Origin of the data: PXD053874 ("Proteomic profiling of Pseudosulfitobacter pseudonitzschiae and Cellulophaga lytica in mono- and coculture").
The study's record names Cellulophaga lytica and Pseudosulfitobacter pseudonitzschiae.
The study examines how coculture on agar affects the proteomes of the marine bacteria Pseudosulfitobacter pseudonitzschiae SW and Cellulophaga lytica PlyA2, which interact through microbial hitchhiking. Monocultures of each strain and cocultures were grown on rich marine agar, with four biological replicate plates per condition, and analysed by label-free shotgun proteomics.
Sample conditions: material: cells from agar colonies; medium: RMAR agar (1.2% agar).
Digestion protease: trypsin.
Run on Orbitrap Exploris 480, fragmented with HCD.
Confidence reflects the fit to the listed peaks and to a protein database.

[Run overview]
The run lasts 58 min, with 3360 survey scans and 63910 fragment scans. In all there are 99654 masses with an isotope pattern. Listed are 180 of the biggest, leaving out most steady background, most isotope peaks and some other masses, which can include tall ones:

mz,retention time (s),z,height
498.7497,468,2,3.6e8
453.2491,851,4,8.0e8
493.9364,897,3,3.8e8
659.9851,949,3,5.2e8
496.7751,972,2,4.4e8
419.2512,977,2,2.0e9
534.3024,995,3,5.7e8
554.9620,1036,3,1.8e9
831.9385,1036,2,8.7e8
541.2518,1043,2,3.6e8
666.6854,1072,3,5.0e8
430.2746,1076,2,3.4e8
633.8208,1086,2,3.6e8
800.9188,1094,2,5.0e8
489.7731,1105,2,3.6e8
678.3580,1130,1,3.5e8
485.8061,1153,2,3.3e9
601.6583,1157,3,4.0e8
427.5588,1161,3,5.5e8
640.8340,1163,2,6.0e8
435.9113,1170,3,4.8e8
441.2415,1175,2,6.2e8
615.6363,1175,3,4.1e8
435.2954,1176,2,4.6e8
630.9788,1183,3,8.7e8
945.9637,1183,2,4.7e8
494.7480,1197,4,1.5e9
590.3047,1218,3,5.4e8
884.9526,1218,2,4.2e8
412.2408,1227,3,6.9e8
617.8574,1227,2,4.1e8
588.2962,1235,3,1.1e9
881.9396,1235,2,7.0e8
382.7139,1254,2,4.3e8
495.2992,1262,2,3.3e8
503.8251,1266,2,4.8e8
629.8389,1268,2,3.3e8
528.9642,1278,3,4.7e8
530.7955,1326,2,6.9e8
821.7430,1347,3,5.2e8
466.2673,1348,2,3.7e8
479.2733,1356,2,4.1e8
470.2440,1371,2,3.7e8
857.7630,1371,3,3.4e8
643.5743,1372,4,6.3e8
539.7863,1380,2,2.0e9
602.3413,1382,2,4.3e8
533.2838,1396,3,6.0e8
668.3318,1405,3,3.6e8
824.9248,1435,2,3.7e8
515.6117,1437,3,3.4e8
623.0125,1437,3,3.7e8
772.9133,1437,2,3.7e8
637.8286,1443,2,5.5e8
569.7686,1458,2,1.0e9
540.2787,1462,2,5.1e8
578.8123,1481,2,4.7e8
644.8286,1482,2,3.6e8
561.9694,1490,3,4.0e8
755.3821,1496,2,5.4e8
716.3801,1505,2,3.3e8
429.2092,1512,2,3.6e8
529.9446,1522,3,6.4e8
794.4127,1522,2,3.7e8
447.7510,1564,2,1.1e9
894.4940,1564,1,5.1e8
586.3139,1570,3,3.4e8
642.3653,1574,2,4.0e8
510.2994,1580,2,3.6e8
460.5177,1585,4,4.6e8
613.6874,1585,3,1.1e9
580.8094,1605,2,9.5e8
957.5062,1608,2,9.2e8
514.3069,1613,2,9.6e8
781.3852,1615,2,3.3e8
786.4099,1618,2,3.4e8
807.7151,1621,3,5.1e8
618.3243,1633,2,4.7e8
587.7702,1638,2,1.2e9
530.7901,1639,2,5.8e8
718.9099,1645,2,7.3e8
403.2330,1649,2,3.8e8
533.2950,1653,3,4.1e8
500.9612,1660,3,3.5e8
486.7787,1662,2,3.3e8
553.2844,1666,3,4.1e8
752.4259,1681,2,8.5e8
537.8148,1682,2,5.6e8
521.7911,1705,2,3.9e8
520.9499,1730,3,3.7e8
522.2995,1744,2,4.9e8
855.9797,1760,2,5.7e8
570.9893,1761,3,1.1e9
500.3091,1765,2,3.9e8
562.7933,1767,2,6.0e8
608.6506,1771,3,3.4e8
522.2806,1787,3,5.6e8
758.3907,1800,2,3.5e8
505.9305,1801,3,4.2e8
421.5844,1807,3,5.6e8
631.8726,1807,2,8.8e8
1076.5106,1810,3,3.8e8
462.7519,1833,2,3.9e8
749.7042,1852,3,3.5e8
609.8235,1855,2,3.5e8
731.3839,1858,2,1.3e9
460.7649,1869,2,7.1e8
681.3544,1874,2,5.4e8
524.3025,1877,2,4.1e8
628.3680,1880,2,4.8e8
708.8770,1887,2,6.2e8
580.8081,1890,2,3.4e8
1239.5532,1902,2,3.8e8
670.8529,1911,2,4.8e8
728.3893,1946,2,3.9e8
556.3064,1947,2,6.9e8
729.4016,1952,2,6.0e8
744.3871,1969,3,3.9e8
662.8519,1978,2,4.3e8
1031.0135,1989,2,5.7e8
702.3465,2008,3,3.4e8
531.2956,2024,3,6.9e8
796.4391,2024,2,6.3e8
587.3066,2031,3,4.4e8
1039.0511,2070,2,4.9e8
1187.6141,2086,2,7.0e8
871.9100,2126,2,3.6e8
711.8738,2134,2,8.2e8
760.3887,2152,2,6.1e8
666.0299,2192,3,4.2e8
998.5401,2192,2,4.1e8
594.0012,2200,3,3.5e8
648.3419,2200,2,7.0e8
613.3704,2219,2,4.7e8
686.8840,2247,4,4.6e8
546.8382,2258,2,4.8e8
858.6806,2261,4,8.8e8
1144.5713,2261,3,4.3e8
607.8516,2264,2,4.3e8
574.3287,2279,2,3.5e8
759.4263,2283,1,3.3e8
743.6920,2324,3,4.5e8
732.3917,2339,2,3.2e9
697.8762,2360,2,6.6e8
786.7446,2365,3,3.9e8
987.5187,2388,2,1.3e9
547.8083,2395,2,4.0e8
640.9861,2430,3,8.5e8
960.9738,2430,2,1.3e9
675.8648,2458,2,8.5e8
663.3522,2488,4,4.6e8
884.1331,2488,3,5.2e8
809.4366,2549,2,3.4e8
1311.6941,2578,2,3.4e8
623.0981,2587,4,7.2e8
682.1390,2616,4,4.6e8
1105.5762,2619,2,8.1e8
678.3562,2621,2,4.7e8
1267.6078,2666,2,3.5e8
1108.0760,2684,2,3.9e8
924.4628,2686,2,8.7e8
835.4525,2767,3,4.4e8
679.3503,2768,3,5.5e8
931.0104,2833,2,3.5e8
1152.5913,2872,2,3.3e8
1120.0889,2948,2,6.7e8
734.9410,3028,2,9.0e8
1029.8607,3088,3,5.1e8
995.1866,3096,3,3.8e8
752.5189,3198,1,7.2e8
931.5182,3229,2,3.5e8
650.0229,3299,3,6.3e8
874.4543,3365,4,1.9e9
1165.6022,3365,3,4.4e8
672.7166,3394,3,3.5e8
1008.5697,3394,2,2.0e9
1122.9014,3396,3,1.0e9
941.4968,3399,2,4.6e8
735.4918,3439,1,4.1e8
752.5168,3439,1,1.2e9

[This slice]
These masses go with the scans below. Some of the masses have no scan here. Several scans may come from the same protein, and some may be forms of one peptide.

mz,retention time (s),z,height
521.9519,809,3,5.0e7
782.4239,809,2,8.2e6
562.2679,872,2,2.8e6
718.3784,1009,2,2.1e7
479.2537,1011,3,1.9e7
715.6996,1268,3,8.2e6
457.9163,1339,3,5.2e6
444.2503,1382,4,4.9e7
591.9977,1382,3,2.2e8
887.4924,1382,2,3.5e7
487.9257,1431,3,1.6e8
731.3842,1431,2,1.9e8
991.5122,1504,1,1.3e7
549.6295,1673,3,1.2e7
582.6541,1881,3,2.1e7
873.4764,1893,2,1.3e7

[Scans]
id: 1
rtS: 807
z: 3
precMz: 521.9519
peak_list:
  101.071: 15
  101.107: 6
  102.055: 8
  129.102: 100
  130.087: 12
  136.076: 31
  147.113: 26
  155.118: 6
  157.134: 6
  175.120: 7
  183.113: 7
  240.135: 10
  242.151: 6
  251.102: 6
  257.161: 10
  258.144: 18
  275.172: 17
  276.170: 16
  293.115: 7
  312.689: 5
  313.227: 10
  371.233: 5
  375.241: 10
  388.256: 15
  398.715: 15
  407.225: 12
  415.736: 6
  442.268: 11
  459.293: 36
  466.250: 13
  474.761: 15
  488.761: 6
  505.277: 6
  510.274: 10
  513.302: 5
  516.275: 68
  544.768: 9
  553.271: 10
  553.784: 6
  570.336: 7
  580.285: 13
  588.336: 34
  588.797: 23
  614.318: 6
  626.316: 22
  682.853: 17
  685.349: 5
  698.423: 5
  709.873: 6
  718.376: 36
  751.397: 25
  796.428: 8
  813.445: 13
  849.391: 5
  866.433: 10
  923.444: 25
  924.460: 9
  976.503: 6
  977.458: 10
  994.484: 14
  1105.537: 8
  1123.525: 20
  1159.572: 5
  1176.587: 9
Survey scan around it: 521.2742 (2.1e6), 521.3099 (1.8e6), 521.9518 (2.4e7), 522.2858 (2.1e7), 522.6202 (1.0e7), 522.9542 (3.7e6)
Rank 1: KALKEAGDYEALQK
Confidence: firm, 99%
Source protein: Small ribosomal subunit protein uS14 (rpsN, F0RF05)
Peak assignments:
101.071: imm Q
101.107: a1
102.055: imm E
129.102: y1-H2O
130.087: y1-NH3
136.076: imm Y
147.113: y1
183.113: b2-NH3
242.151: internal LQ
257.161: y2-H2O
258.144: y2-NH3
275.172: y2
293.115: internal YE
312.689: b6-NH3++
313.227: b3
371.233: y3-NH3
388.256: y3
398.715: b8-NH3++
407.225: b8++
442.268: y4-NH3
459.293: y4
488.761: b9++
516.275: parent-NH3+++
544.768: b10-NH3++
580.285: b11-NH3++
588.336: y5
588.797: b11++
626.316: y11++
682.853: y12++
698.423: b7
718.376: y13++
751.397: y6
796.428: b8-NH3
813.445: b8
849.391: y7-NH3
866.433: y7
923.444: y8
976.503: b9
977.458: y9-NH3
994.484: y9
1123.525: y10
1159.572: b11-NH3
1176.587: b11

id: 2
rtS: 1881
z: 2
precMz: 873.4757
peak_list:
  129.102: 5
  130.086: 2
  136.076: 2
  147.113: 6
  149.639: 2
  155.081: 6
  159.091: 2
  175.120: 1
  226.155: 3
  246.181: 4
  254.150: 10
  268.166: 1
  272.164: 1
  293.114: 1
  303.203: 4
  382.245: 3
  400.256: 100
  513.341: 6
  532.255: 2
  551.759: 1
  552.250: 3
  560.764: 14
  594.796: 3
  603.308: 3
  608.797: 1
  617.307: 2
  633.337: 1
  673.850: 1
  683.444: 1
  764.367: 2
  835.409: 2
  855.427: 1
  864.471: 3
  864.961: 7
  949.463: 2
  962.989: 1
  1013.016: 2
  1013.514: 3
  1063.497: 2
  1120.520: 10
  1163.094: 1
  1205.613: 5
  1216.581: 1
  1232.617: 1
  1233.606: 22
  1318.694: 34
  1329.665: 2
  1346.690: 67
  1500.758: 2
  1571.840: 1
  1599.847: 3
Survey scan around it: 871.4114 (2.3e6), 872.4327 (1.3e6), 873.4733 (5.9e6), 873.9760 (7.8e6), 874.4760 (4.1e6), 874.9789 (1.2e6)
Rank 1: VTFREMANNGLIPGVK
Confidence: firm, 99%
Source protein: Small ribosomal subunit protein uS14 (rpsN, F0RF05)
Peak assignments:
129.102: y1-H2O
130.086: y1-NH3
147.113: y1
155.081: internal PG
246.181: y2
254.150: internal PGV
268.166: internal IPG
303.203: y3
382.245: y4-H2O
400.256: y4
513.341: y5
532.255: b9++
551.759: b10-H2O++
552.250: b10-NH3++
560.764: b10++
608.797: b11-NH3++
617.307: b11++
633.337: b5
673.850: b12++
683.444: y7
835.409: b7
864.471: parent-H2O++
864.961: parent-NH3++
949.463: b8
1063.497: b9
1120.520: b10
1205.613: a11
1216.581: b11-NH3
1233.606: b11
1318.694: a12
1329.665: b12-NH3
1346.690: b12
1500.758: b14
1571.840: a15
1599.847: b15

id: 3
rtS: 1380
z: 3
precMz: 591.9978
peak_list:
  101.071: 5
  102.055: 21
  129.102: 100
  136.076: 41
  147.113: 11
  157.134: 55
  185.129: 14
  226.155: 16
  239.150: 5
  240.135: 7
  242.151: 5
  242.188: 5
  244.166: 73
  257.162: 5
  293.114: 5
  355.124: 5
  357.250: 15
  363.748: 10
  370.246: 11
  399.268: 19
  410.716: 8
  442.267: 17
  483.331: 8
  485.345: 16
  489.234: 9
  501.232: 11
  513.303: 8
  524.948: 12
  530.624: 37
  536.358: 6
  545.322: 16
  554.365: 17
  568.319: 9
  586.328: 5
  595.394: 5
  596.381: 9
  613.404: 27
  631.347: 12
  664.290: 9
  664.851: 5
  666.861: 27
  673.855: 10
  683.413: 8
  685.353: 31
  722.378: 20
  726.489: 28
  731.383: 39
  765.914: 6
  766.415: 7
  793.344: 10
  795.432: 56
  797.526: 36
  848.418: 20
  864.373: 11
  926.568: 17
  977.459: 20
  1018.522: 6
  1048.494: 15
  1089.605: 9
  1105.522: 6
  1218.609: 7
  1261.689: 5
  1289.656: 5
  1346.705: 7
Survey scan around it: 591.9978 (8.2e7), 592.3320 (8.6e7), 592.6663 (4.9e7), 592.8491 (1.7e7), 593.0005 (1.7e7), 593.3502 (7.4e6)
Rank 1: ALKEAGDYEALQKLPK
Confidence: firm, 99%
Source protein: Small ribosomal subunit protein uS14 (rpsN, F0RF05)
Peak assignments:
101.071: imm Q
102.055: imm E
129.102: y1-H2O
136.076: imm Y
147.113: y1
157.134: a2
185.129: b2
226.155: y2-H2O
242.151: internal LQ
242.188: internal LK
244.166: y2
257.162: internal QK
293.114: internal YE
357.250: y3
363.748: y6++
370.246: internal LQK
399.268: y7++
442.267: b4
483.331: internal LQKL
485.345: y4
489.234: b9++
513.303: b5
530.624: y14+++
545.322: y9++
568.319: y15+++
586.328: parent-NH3+++
596.381: y5-NH3
613.404: y5
631.347: y11++
666.861: y12++
685.353: b7
722.378: y13-H2O++
726.489: y6
731.383: y13++
765.914: b14++
766.415: b14++ 13C
795.432: y14++
797.526: y7
848.418: b8
926.568: y8
977.459: b9
1048.494: b10
1261.689: y11

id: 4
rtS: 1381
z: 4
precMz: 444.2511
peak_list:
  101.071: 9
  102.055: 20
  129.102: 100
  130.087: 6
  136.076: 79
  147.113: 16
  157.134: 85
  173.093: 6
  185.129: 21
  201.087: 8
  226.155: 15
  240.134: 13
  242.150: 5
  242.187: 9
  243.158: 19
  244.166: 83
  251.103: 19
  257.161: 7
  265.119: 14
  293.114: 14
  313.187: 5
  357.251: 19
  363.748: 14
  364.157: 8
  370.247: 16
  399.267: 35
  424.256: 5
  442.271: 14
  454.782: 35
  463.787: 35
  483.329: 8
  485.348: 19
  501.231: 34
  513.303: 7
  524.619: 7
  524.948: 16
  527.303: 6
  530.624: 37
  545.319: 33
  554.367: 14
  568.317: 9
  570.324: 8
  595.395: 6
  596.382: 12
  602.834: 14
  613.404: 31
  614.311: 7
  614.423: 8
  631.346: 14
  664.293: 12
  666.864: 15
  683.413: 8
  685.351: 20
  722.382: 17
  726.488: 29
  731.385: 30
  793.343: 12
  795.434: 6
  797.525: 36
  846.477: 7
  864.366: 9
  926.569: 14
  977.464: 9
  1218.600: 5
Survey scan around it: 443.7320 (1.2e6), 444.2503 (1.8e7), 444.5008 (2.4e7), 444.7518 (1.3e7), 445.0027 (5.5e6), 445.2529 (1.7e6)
Same neutral mass as scan 3, at another charge and at about the same time. Shared peaks include scan 3's y8, y9++, y11++, y12++, y13++, y14++, y14+++ and y15+++.
Rank 1: ALKEAGDYEALQKLPK
Confidence: firm, 99%
Source protein: Small ribosomal subunit protein uS14 (rpsN, F0RF05)
Peak assignments:
101.071: imm Q
102.055: imm E
129.102: y1-H2O
130.087: y1-NH3
136.076: imm Y
147.113: y1
157.134: a2
173.093: internal EA-CO
185.129: b2
201.087: internal EA
226.155: y2-H2O
242.150: internal LQ
242.187: internal LK
244.166: y2
257.161: internal QK
265.119: internal YE-CO
293.114: internal YE
313.187: internal ALQ
357.251: y3
363.748: y6++
370.247: internal LQK
399.267: y7++
424.256: b4-H2O
442.271: b4
454.782: y8-H2O++
463.787: y8++
483.329: internal LQKL
485.348: y4
513.303: b5
530.624: y14+++
545.319: y9++
568.317: y15+++
570.324: b6
596.382: y5-NH3
602.834: y10++
613.404: y5
631.346: y11++
666.864: y12++
685.351: b7
722.382: y13-H2O++
726.488: y6
731.385: y13++
795.434: y14++
797.525: y7
926.569: y8
977.464: b9

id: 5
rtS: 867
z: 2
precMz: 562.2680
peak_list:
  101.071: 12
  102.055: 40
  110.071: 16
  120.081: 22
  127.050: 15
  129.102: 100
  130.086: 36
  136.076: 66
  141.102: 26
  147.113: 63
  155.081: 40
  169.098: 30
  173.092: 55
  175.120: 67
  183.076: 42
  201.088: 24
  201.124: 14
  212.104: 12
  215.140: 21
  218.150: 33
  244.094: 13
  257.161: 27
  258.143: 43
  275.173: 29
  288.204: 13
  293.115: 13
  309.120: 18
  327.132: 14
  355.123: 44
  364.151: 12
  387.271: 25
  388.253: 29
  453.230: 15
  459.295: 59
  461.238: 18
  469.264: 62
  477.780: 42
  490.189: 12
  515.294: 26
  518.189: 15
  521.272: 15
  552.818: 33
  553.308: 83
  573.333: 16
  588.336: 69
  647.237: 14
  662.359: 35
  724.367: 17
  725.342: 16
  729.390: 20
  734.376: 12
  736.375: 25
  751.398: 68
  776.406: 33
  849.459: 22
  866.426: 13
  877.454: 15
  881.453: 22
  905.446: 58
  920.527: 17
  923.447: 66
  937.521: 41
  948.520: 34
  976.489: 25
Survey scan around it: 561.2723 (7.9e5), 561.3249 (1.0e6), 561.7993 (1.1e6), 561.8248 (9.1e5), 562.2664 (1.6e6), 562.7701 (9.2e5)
Against scan 1, the neutral mass is about 440.31 Da lighter. Shared peaks include scan 1's y1, y2, y3, y4, y5, y6, y7 and y8.
Rank 1: EAGDYEALQK
Confidence: firm, 99%
Source protein: Small ribosomal subunit protein uS14 (rpsN, F0RF05)
Peak assignments:
101.071: imm Q
102.055: a1
129.102: y1-H2O
130.086: y1-NH3
136.076: imm Y
147.113: y1
173.092: a2
183.076: b2-H2O
201.088: b2
244.094: internal AGD
257.161: y2-H2O
258.143: y2-NH3
275.173: y2
293.115: internal YE
355.123: b4-H2O
364.151: internal YEA
388.253: y3
459.295: y4
518.189: b5-H2O
588.336: y5
647.237: b6-H2O
734.376: y6-NH3
751.398: y6
866.426: y7
905.446: y8-H2O
923.447: y8

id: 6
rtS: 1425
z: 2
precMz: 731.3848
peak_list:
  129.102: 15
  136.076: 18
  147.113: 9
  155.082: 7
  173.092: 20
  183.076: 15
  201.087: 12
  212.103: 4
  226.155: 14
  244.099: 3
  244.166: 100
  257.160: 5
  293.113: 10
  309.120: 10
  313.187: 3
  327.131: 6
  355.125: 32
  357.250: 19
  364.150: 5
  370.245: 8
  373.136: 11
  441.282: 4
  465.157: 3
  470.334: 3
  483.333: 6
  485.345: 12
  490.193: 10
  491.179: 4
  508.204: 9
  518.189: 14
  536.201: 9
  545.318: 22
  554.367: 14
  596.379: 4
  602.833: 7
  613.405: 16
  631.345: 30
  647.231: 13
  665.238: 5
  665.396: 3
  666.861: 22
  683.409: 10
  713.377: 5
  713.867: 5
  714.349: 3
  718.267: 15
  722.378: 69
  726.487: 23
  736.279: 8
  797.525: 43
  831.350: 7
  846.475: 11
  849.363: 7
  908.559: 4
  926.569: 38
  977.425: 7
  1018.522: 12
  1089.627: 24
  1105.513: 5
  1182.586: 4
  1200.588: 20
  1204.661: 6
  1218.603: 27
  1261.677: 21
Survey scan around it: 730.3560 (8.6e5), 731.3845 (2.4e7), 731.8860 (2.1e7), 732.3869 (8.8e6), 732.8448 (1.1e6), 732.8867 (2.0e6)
Compared with scan 3, this peptide measures about 312.22 Da lighter. The peaks in common include scan 3's y5, y6, y7, y8, y9++, y11, y11++ and y12++. Shifted by that mass: scan 3's b5 to 201.087 (b2 here), b7 to 373.136 (b4 here), b8 to 536.201 (b5 here), b9 to 665.238 (b6 here), b10 to 736.279 (b7 here).
Rank 1: EAGDYEALQKLPK
Confidence: firm, 99%
Source protein: Small ribosomal subunit protein uS14 (rpsN, F0RF05)
Peak assignments:
129.102: y1-H2O
136.076: imm Y
147.113: y1
173.092: a2
183.076: b2-H2O
201.087: b2
226.155: y2-H2O
244.166: y2
257.160: internal QK
293.113: internal YE
313.187: internal ALQ
355.125: b4-H2O
357.250: y3
364.150: internal YEA
370.245: internal LQK
373.136: b4
441.282: internal ALQK
483.333: internal LQKL
485.345: y4
508.204: a5
518.189: b5-H2O
536.201: b5
545.318: y9++
596.379: y5-NH3
602.833: y10++
613.405: y5
631.345: y11++
647.231: b6-H2O
665.238: b6
666.861: y12++
718.267: b7-H2O
722.378: parent-H2O++
726.487: y6
736.279: b7
797.525: y7
831.350: b8-H2O
849.363: b8
908.559: y8-H2O
926.569: y8
977.425: b9
1089.627: y9
1105.513: b10
1200.588: b11-H2O
1204.661: y10
1218.603: b11
1261.677: y11

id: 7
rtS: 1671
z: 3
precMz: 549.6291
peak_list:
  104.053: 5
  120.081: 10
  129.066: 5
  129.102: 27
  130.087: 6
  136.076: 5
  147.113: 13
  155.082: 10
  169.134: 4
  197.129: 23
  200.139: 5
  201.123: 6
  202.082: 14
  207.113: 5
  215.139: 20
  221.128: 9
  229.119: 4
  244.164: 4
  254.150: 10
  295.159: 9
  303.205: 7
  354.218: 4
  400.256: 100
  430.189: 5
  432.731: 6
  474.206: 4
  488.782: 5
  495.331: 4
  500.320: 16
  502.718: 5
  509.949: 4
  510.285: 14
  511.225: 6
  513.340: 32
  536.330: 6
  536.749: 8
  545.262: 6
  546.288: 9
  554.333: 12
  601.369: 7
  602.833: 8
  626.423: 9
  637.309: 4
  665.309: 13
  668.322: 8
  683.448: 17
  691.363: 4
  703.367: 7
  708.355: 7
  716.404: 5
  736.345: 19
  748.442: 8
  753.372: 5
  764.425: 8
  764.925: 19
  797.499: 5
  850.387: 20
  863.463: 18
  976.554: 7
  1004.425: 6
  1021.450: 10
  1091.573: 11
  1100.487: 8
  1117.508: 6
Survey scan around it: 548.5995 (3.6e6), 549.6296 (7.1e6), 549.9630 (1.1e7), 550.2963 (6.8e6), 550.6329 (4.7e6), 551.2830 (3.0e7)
Compared with scan 2, this peptide measures about 99.07 Da lighter. The peaks in common include scan 2's y1, y3, y4, y5 and y7. Moved by the same mass, divided by the ion's charge: scan 2's b7 to 736.345 (b6 here), b8 to 850.387 (b7 here), b10 to 1021.450 (b9 here), b10++ to 511.225 (b9++ here).
Rank 1: TFREMANNGLIPGVK
Confidence: firm, 99%
Source protein: Small ribosomal subunit protein uS14 (rpsN, F0RF05)
Peak assignments:
104.053: imm M
120.081: imm F
129.102: y1-H2O
130.087: y1-NH3
147.113: y1
155.082: internal PG
221.128: a2
254.150: internal PGV
303.205: y3
400.256: y4
474.206: b8-NH3++
502.718: b9-NH3++
511.225: b9++
513.340: y5
626.423: y6
637.309: a5
665.309: b5
683.448: y7
691.363: y13-NH3++
708.355: a6
736.345: b6
850.387: b7
1004.425: b9-NH3
1021.450: b9
1117.508: b10-NH3

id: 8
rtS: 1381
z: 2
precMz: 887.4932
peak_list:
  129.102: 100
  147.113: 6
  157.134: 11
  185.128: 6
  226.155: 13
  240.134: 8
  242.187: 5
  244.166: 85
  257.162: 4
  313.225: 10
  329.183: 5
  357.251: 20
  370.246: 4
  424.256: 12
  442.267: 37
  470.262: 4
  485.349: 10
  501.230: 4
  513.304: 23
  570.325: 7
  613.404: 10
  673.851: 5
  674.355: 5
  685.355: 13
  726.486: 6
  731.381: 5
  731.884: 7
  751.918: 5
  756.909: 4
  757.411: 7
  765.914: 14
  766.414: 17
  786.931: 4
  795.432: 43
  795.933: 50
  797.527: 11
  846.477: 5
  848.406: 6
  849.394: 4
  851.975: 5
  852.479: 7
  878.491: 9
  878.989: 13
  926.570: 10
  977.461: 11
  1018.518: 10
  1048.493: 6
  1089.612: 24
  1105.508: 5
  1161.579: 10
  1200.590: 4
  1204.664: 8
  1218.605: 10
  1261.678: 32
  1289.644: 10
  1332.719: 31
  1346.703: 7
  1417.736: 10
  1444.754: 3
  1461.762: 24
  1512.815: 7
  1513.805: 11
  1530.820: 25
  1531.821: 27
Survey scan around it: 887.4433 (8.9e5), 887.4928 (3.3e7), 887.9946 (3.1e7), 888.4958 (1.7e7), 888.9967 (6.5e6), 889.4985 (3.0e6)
The same neutral mass as scan 3, in a different charge state and at about the same time. Recurring here: scan 3's y4, y5, y6, y7, y8, y11, y13++ and y14++.
Rank 1: ALKEAGDYEALQKLPK
Confidence: firm, 99%
Source protein: Small ribosomal subunit protein uS14 (rpsN, F0RF05)
Peak assignments:
129.102: y1-H2O
147.113: y1
157.134: a2
185.128: b2
226.155: y2-H2O
242.187: internal LK
244.166: y2
257.162: internal QK
313.225: b3
329.183: internal KEA
357.251: y3
370.246: internal LQK
424.256: b4-H2O
442.267: b4
485.349: y4
513.304: b5
570.325: b6
613.404: y5
685.355: b7
726.486: y6
731.381: y13++
731.884: y13++ 13C
756.909: b14-H2O++
757.411: b14-H2O++ 13C
765.914: b14++
766.414: b14++ 13C
795.432: y14++
795.933: y14++ 13C
797.527: y7
851.975: y15++
852.479: y15++ 13C
878.491: parent-H2O++
878.989: parent-H2O++ 13C
926.570: y8
977.461: b9
1048.493: b10
1161.579: b11
1204.664: y10
1261.678: y11
1289.644: b12
1332.719: y12
1417.736: b13
1461.762: y13
1512.815: b14-H2O
1513.805: b14-NH3
1530.820: b14
1531.821: b14 13C

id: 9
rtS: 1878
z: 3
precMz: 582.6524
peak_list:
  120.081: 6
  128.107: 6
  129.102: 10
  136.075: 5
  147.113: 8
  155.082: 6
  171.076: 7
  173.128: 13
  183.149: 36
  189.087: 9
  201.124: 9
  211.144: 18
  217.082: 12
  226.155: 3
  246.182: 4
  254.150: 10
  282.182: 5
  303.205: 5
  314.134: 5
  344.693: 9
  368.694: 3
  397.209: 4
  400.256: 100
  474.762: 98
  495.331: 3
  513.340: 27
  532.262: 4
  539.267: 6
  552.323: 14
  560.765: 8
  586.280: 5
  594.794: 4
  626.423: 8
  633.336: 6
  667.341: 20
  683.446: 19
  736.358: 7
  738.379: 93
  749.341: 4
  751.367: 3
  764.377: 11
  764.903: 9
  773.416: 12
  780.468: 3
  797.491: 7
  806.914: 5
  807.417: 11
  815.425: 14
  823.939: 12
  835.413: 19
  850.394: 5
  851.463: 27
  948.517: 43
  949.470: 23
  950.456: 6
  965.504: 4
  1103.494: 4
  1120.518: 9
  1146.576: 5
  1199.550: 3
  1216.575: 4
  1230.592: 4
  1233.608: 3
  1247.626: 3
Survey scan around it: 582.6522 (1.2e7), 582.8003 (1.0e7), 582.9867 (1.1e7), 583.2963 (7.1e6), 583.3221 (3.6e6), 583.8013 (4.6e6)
The same neutral mass as scan 2, in a different charge state and at about the same time. The peaks in common include scan 2's b10++, b11, y1, y2, y3, y4, y5 and y7.
Rank 1: VTFREMANNGLIPGVK
Confidence: firm, 99%
Source protein: Small ribosomal subunit protein uS14 (rpsN, F0RF05)
Peak assignments:
120.081: imm F
129.102: y1-H2O
147.113: y1
155.082: internal PG
173.128: a2
183.149: internal IP-CO
201.124: b2
211.144: internal IP
246.182: y2
254.150: internal PGV
303.205: y3
400.256: y4
513.340: y5
560.765: b10++
626.423: y6
633.336: b5
683.446: y7
764.377: b6
764.903: y14-NH3++
773.416: y14++
780.468: y8-NH3
797.491: y8
807.417: a7
815.425: y15-NH3++
823.939: y15++
835.413: b7
1103.494: b10-NH3
1120.518: b10
1216.575: b11-NH3
1233.608: b11

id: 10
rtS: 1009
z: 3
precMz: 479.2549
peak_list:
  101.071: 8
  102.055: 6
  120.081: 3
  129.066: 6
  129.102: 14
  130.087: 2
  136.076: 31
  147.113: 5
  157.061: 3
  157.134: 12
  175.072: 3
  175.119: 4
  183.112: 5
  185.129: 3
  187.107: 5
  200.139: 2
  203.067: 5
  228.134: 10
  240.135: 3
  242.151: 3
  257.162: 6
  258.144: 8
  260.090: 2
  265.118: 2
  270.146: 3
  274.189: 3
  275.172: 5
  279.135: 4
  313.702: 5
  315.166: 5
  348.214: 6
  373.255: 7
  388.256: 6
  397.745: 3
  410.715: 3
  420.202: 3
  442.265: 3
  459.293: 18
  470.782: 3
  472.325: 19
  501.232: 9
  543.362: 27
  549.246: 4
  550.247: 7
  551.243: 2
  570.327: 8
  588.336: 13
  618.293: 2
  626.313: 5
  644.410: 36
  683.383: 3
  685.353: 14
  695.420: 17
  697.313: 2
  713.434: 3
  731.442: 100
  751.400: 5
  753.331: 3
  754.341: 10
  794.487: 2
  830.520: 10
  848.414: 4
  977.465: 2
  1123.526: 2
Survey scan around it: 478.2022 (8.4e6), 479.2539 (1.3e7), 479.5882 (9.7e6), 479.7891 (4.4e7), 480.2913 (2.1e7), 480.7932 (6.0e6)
Against scan 1, this peptide measures about 128.09 Da lighter. Shared peaks include scan 1's y1, y2, y3, y4, y5, y6, y10 and y11++. Moved by the same mass: that scan's b7 to 570.327 (b6 here), b8 to 685.353 (b7 here), b9 to 848.414 (b8 here).
Rank 1: ALKEAGDYEALQK
Confidence: firm, 99%
Source protein: Small ribosomal subunit protein uS14 (rpsN, F0RF05)
Peak assignments:
101.071: imm Q
102.055: imm E
129.102: y1-H2O
130.087: y1-NH3
136.076: imm Y
147.113: y1
157.134: a2
185.129: b2
257.162: y2-H2O
258.144: y2-NH3
275.172: y2
388.256: y3
442.265: b4
459.293: y4
570.327: b6
588.336: y5
626.313: y11++
685.353: b7
751.400: y6
848.414: b8
977.465: b9
1123.526: y10
Likely also present: GAVSTAVVVR [z=2] - b2 129.066, y1 175.119, b3 228.134, y2 274.189, b4 315.166, y3 373.255, y4 472.325, y5 543.362, y6 644.410, y7 731.442

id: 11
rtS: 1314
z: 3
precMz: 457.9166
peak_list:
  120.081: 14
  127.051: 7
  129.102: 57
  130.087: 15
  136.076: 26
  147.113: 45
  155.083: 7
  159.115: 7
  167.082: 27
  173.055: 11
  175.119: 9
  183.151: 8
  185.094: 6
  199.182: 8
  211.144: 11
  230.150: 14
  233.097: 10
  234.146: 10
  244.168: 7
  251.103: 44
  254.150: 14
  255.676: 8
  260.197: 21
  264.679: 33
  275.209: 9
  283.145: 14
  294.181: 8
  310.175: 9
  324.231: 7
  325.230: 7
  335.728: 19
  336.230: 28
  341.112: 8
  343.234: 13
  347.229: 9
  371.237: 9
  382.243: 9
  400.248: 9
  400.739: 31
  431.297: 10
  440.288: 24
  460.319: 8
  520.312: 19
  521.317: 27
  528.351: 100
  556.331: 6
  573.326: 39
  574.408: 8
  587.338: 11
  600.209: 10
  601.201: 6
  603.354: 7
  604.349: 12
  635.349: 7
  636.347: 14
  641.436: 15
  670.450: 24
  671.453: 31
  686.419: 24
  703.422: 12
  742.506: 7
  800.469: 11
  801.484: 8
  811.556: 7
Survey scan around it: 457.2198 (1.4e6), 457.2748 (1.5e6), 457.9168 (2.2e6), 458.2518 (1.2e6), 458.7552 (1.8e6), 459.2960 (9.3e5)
Rank 1: EMANN[Deamidated]GLIPGVKK
Confidence: fair, 65%
Runners-up: EMAN[Deamidated]NGLIPGVKK - speculative, 20%
Source protein: Small ribosomal subunit protein uS14 (rpsN, F0RF05)
Peak assignments for the first candidate:
129.102: y1-H2O
130.087: y1-NH3
147.113: y1
233.097: a2
254.150: internal PGV
264.679: y5++
275.209: y2
324.231: internal LIP
382.243: internal PGVK
431.297: y4
528.351: y5
556.331: y11++
600.209: b6-H2O
601.201: b6-NH3
641.436: y6

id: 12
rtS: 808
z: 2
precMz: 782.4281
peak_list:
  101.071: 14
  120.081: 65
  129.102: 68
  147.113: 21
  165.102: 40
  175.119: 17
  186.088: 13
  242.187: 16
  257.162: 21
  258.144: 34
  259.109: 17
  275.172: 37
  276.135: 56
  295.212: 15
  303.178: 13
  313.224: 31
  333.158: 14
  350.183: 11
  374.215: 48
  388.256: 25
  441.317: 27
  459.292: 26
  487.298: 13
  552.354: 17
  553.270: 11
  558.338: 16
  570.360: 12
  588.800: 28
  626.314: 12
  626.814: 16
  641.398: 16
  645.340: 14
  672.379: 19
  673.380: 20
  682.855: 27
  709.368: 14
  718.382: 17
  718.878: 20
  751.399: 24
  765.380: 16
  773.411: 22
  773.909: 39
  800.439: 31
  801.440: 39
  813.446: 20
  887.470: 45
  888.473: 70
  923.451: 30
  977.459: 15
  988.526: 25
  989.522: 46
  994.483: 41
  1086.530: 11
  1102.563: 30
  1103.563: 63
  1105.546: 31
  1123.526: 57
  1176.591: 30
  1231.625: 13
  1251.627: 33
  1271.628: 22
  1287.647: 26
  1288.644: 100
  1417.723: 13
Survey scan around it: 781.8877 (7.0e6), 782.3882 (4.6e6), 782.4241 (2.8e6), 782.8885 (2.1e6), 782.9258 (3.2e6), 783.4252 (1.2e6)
The same neutral mass as scan 1, in a different charge state and at about the same time. The peaks in common include scan 1's y4, y6, y8, y9, y10, y11++, y12++ and y13++.
Rank 1: KALKEAGDYEALQK
Confidence: firm, 99%
Source protein: Small ribosomal subunit protein uS14 (rpsN, F0RF05)
Peak assignments:
101.071: imm Q
129.102: y1-H2O
147.113: y1
242.187: internal LK
257.162: y2-H2O
258.144: y2-NH3
275.172: y2
295.212: b3-H2O
313.224: b3
388.256: y3
441.317: b4
459.292: y4
552.354: b5-H2O
570.360: b5
588.800: b11++
626.314: y11++
626.814: y11++ 13C
641.398: b6
645.340: b12++
682.855: y12++
709.368: b13++
718.382: y13++
718.878: y13++ 13C
751.399: y6
773.411: parent-H2O++
773.909: parent-NH3++
813.446: b8
923.451: y8
977.459: y9-NH3
994.483: y9
1105.546: b10
1123.526: y10
1176.591: b11
1251.627: y11
1417.723: b13
Likely also present: FQGQNTSGANAIAQR [z=2] - y1 175.119, b2 276.135, y2 303.178, b3 333.158, y3 374.215, y4 487.298, y5 558.338, y6 672.379, y8 800.439, y9 887.470, y11 1102.563, y13 1287.647

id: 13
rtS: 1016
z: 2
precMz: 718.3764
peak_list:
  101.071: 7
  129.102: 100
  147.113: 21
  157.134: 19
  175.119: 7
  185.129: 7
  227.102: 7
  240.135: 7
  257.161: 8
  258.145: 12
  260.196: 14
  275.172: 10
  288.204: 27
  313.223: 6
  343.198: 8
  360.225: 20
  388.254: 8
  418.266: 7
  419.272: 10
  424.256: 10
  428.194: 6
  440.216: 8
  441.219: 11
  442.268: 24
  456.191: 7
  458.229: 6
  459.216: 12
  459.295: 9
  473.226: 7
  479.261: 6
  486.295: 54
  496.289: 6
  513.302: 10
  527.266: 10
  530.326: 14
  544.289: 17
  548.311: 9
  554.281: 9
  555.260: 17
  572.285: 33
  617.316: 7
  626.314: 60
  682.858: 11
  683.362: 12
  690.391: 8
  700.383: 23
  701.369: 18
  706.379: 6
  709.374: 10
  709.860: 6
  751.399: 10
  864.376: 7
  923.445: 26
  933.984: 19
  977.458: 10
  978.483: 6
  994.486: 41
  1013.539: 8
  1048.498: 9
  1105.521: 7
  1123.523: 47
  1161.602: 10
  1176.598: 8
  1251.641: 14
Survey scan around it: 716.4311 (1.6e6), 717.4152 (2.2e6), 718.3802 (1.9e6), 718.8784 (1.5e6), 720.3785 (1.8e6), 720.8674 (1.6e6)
The same neutral mass as scan 10, at another charge and at about the same time. The peaks in common include that scan's b9, y1, y2, y3, y4, y6, y10 and y11++.
Rank 1: ALKEAGDYEALQK
Confidence: firm, 99%
Source protein: Small ribosomal subunit protein uS14 (rpsN, F0RF05)
Peak assignments:
101.071: imm Q
129.102: y1-H2O
147.113: y1
157.134: a2
185.129: b2
257.161: y2-H2O
258.145: y2-NH3
275.172: y2
313.223: b3
388.254: y3
424.256: b4-H2O
442.268: b4
459.295: y4
513.302: b5
572.285: b11-H2O++
617.316: y11-H2O++
626.314: y11++
682.858: y12++
683.362: y12++ 13C
709.374: parent-H2O++
709.860: parent-NH3++
751.399: y6
923.445: y8
977.458: b9
994.486: y9
1048.498: b10
1105.521: y10-H2O
1123.523: y10
1251.641: y11

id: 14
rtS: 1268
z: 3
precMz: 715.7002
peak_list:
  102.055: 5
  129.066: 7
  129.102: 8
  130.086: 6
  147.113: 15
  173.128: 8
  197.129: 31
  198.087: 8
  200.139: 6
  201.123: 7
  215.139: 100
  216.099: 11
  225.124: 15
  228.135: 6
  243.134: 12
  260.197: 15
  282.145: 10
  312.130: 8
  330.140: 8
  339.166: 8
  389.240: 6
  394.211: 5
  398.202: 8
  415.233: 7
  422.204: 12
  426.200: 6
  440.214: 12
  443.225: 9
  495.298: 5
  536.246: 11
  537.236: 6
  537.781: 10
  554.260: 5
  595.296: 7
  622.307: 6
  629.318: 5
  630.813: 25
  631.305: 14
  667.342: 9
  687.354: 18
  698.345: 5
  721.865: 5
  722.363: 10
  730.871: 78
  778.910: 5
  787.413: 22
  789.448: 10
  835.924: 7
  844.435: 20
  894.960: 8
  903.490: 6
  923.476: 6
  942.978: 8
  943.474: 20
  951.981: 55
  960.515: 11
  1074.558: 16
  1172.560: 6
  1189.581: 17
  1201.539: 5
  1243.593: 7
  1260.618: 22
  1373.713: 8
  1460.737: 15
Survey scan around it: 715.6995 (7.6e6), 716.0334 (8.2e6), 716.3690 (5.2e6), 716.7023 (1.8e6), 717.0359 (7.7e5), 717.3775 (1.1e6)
Rank 1: none found

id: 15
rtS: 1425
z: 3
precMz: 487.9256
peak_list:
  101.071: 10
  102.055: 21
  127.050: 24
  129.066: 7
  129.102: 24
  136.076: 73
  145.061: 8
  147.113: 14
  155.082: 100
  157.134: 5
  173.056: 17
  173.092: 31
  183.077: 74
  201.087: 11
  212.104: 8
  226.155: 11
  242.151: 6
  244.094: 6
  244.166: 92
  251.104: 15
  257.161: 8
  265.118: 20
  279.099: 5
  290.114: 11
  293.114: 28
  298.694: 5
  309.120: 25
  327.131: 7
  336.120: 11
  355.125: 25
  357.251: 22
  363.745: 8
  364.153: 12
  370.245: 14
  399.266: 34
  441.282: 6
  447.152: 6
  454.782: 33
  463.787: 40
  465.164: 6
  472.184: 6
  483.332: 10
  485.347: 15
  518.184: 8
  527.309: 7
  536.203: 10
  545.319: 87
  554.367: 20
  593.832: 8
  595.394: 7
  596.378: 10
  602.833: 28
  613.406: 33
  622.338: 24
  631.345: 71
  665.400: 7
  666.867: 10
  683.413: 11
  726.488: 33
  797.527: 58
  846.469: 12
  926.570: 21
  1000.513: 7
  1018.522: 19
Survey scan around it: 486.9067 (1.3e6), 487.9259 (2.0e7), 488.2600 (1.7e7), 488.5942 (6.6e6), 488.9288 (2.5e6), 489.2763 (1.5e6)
Same neutral mass as scan 6, at another charge and at about the same time. Recurring here: scan 6's y5, y6, y7, y8, y9++, y10++, y11++ and y12++.
Rank 1: EAGDYEALQKLPK
Confidence: firm, 99%
Source protein: Small ribosomal subunit protein uS14 (rpsN, F0RF05)
Peak assignments:
101.071: imm Q
102.055: a1
129.066: internal AG
129.102: y1-H2O
136.076: imm Y
145.061: internal GD-CO
147.113: y1
173.056: internal GD
173.092: a2
183.077: b2-H2O
201.087: b2
226.155: y2-H2O
242.151: internal LQ
244.094: internal AGD
244.166: y2
251.104: internal DY-CO
257.161: internal QK
265.118: internal YE-CO
279.099: internal DY
293.114: internal YE
298.694: y5-NH3++
336.120: internal GDY
355.125: b4-H2O
357.251: y3
363.745: y6++
364.153: internal YEA
370.245: internal LQK
399.266: y7++
441.282: internal ALQK
454.782: y8-H2O++
463.787: y8++
465.164: internal GDYE
483.332: internal LQKL
485.347: y4
518.184: b5-H2O
536.203: b5
545.319: y9++
593.832: y10-H2O++
596.378: y5-NH3
602.833: y10++
613.406: y5
622.338: y11-H2O++
631.345: y11++
666.867: y12++
726.488: y6
797.527: y7
926.570: y8

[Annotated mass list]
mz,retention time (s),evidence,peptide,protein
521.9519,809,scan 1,KALKEAGDYEALQK,rpsN
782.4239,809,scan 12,KALKEAGDYEALQK,rpsN
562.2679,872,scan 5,EAGDYEALQK,rpsN
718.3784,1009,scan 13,ALKEAGDYEALQK,rpsN
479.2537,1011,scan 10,ALKEAGDYEALQK,rpsN
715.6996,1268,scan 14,no label,-
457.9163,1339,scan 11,EMANN[Deamidated]GLIPGVKK (site uncertain),rpsN
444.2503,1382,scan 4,ALKEAGDYEALQKLPK,rpsN
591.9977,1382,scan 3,ALKEAGDYEALQKLPK,rpsN
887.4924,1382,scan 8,ALKEAGDYEALQKLPK,rpsN
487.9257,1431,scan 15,EAGDYEALQKLPK,rpsN
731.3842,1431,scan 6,EAGDYEALQKLPK,rpsN
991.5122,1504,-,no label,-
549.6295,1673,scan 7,TFREMANNGLIPGVK,rpsN
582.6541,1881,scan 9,VTFREMANNGLIPGVK,rpsN
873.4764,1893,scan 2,VTFREMANNGLIPGVK,rpsN

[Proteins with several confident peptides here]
- Scans 1, 2, 3, 4, 5, 6, 7, 8, 9, 10, 11, 12, 13 and 15: 8 peptides of Small ribosomal subunit protein uS14 (rpsN, F0RF05). These scans cover residues 25-41 and 70-86 of its 89 residues.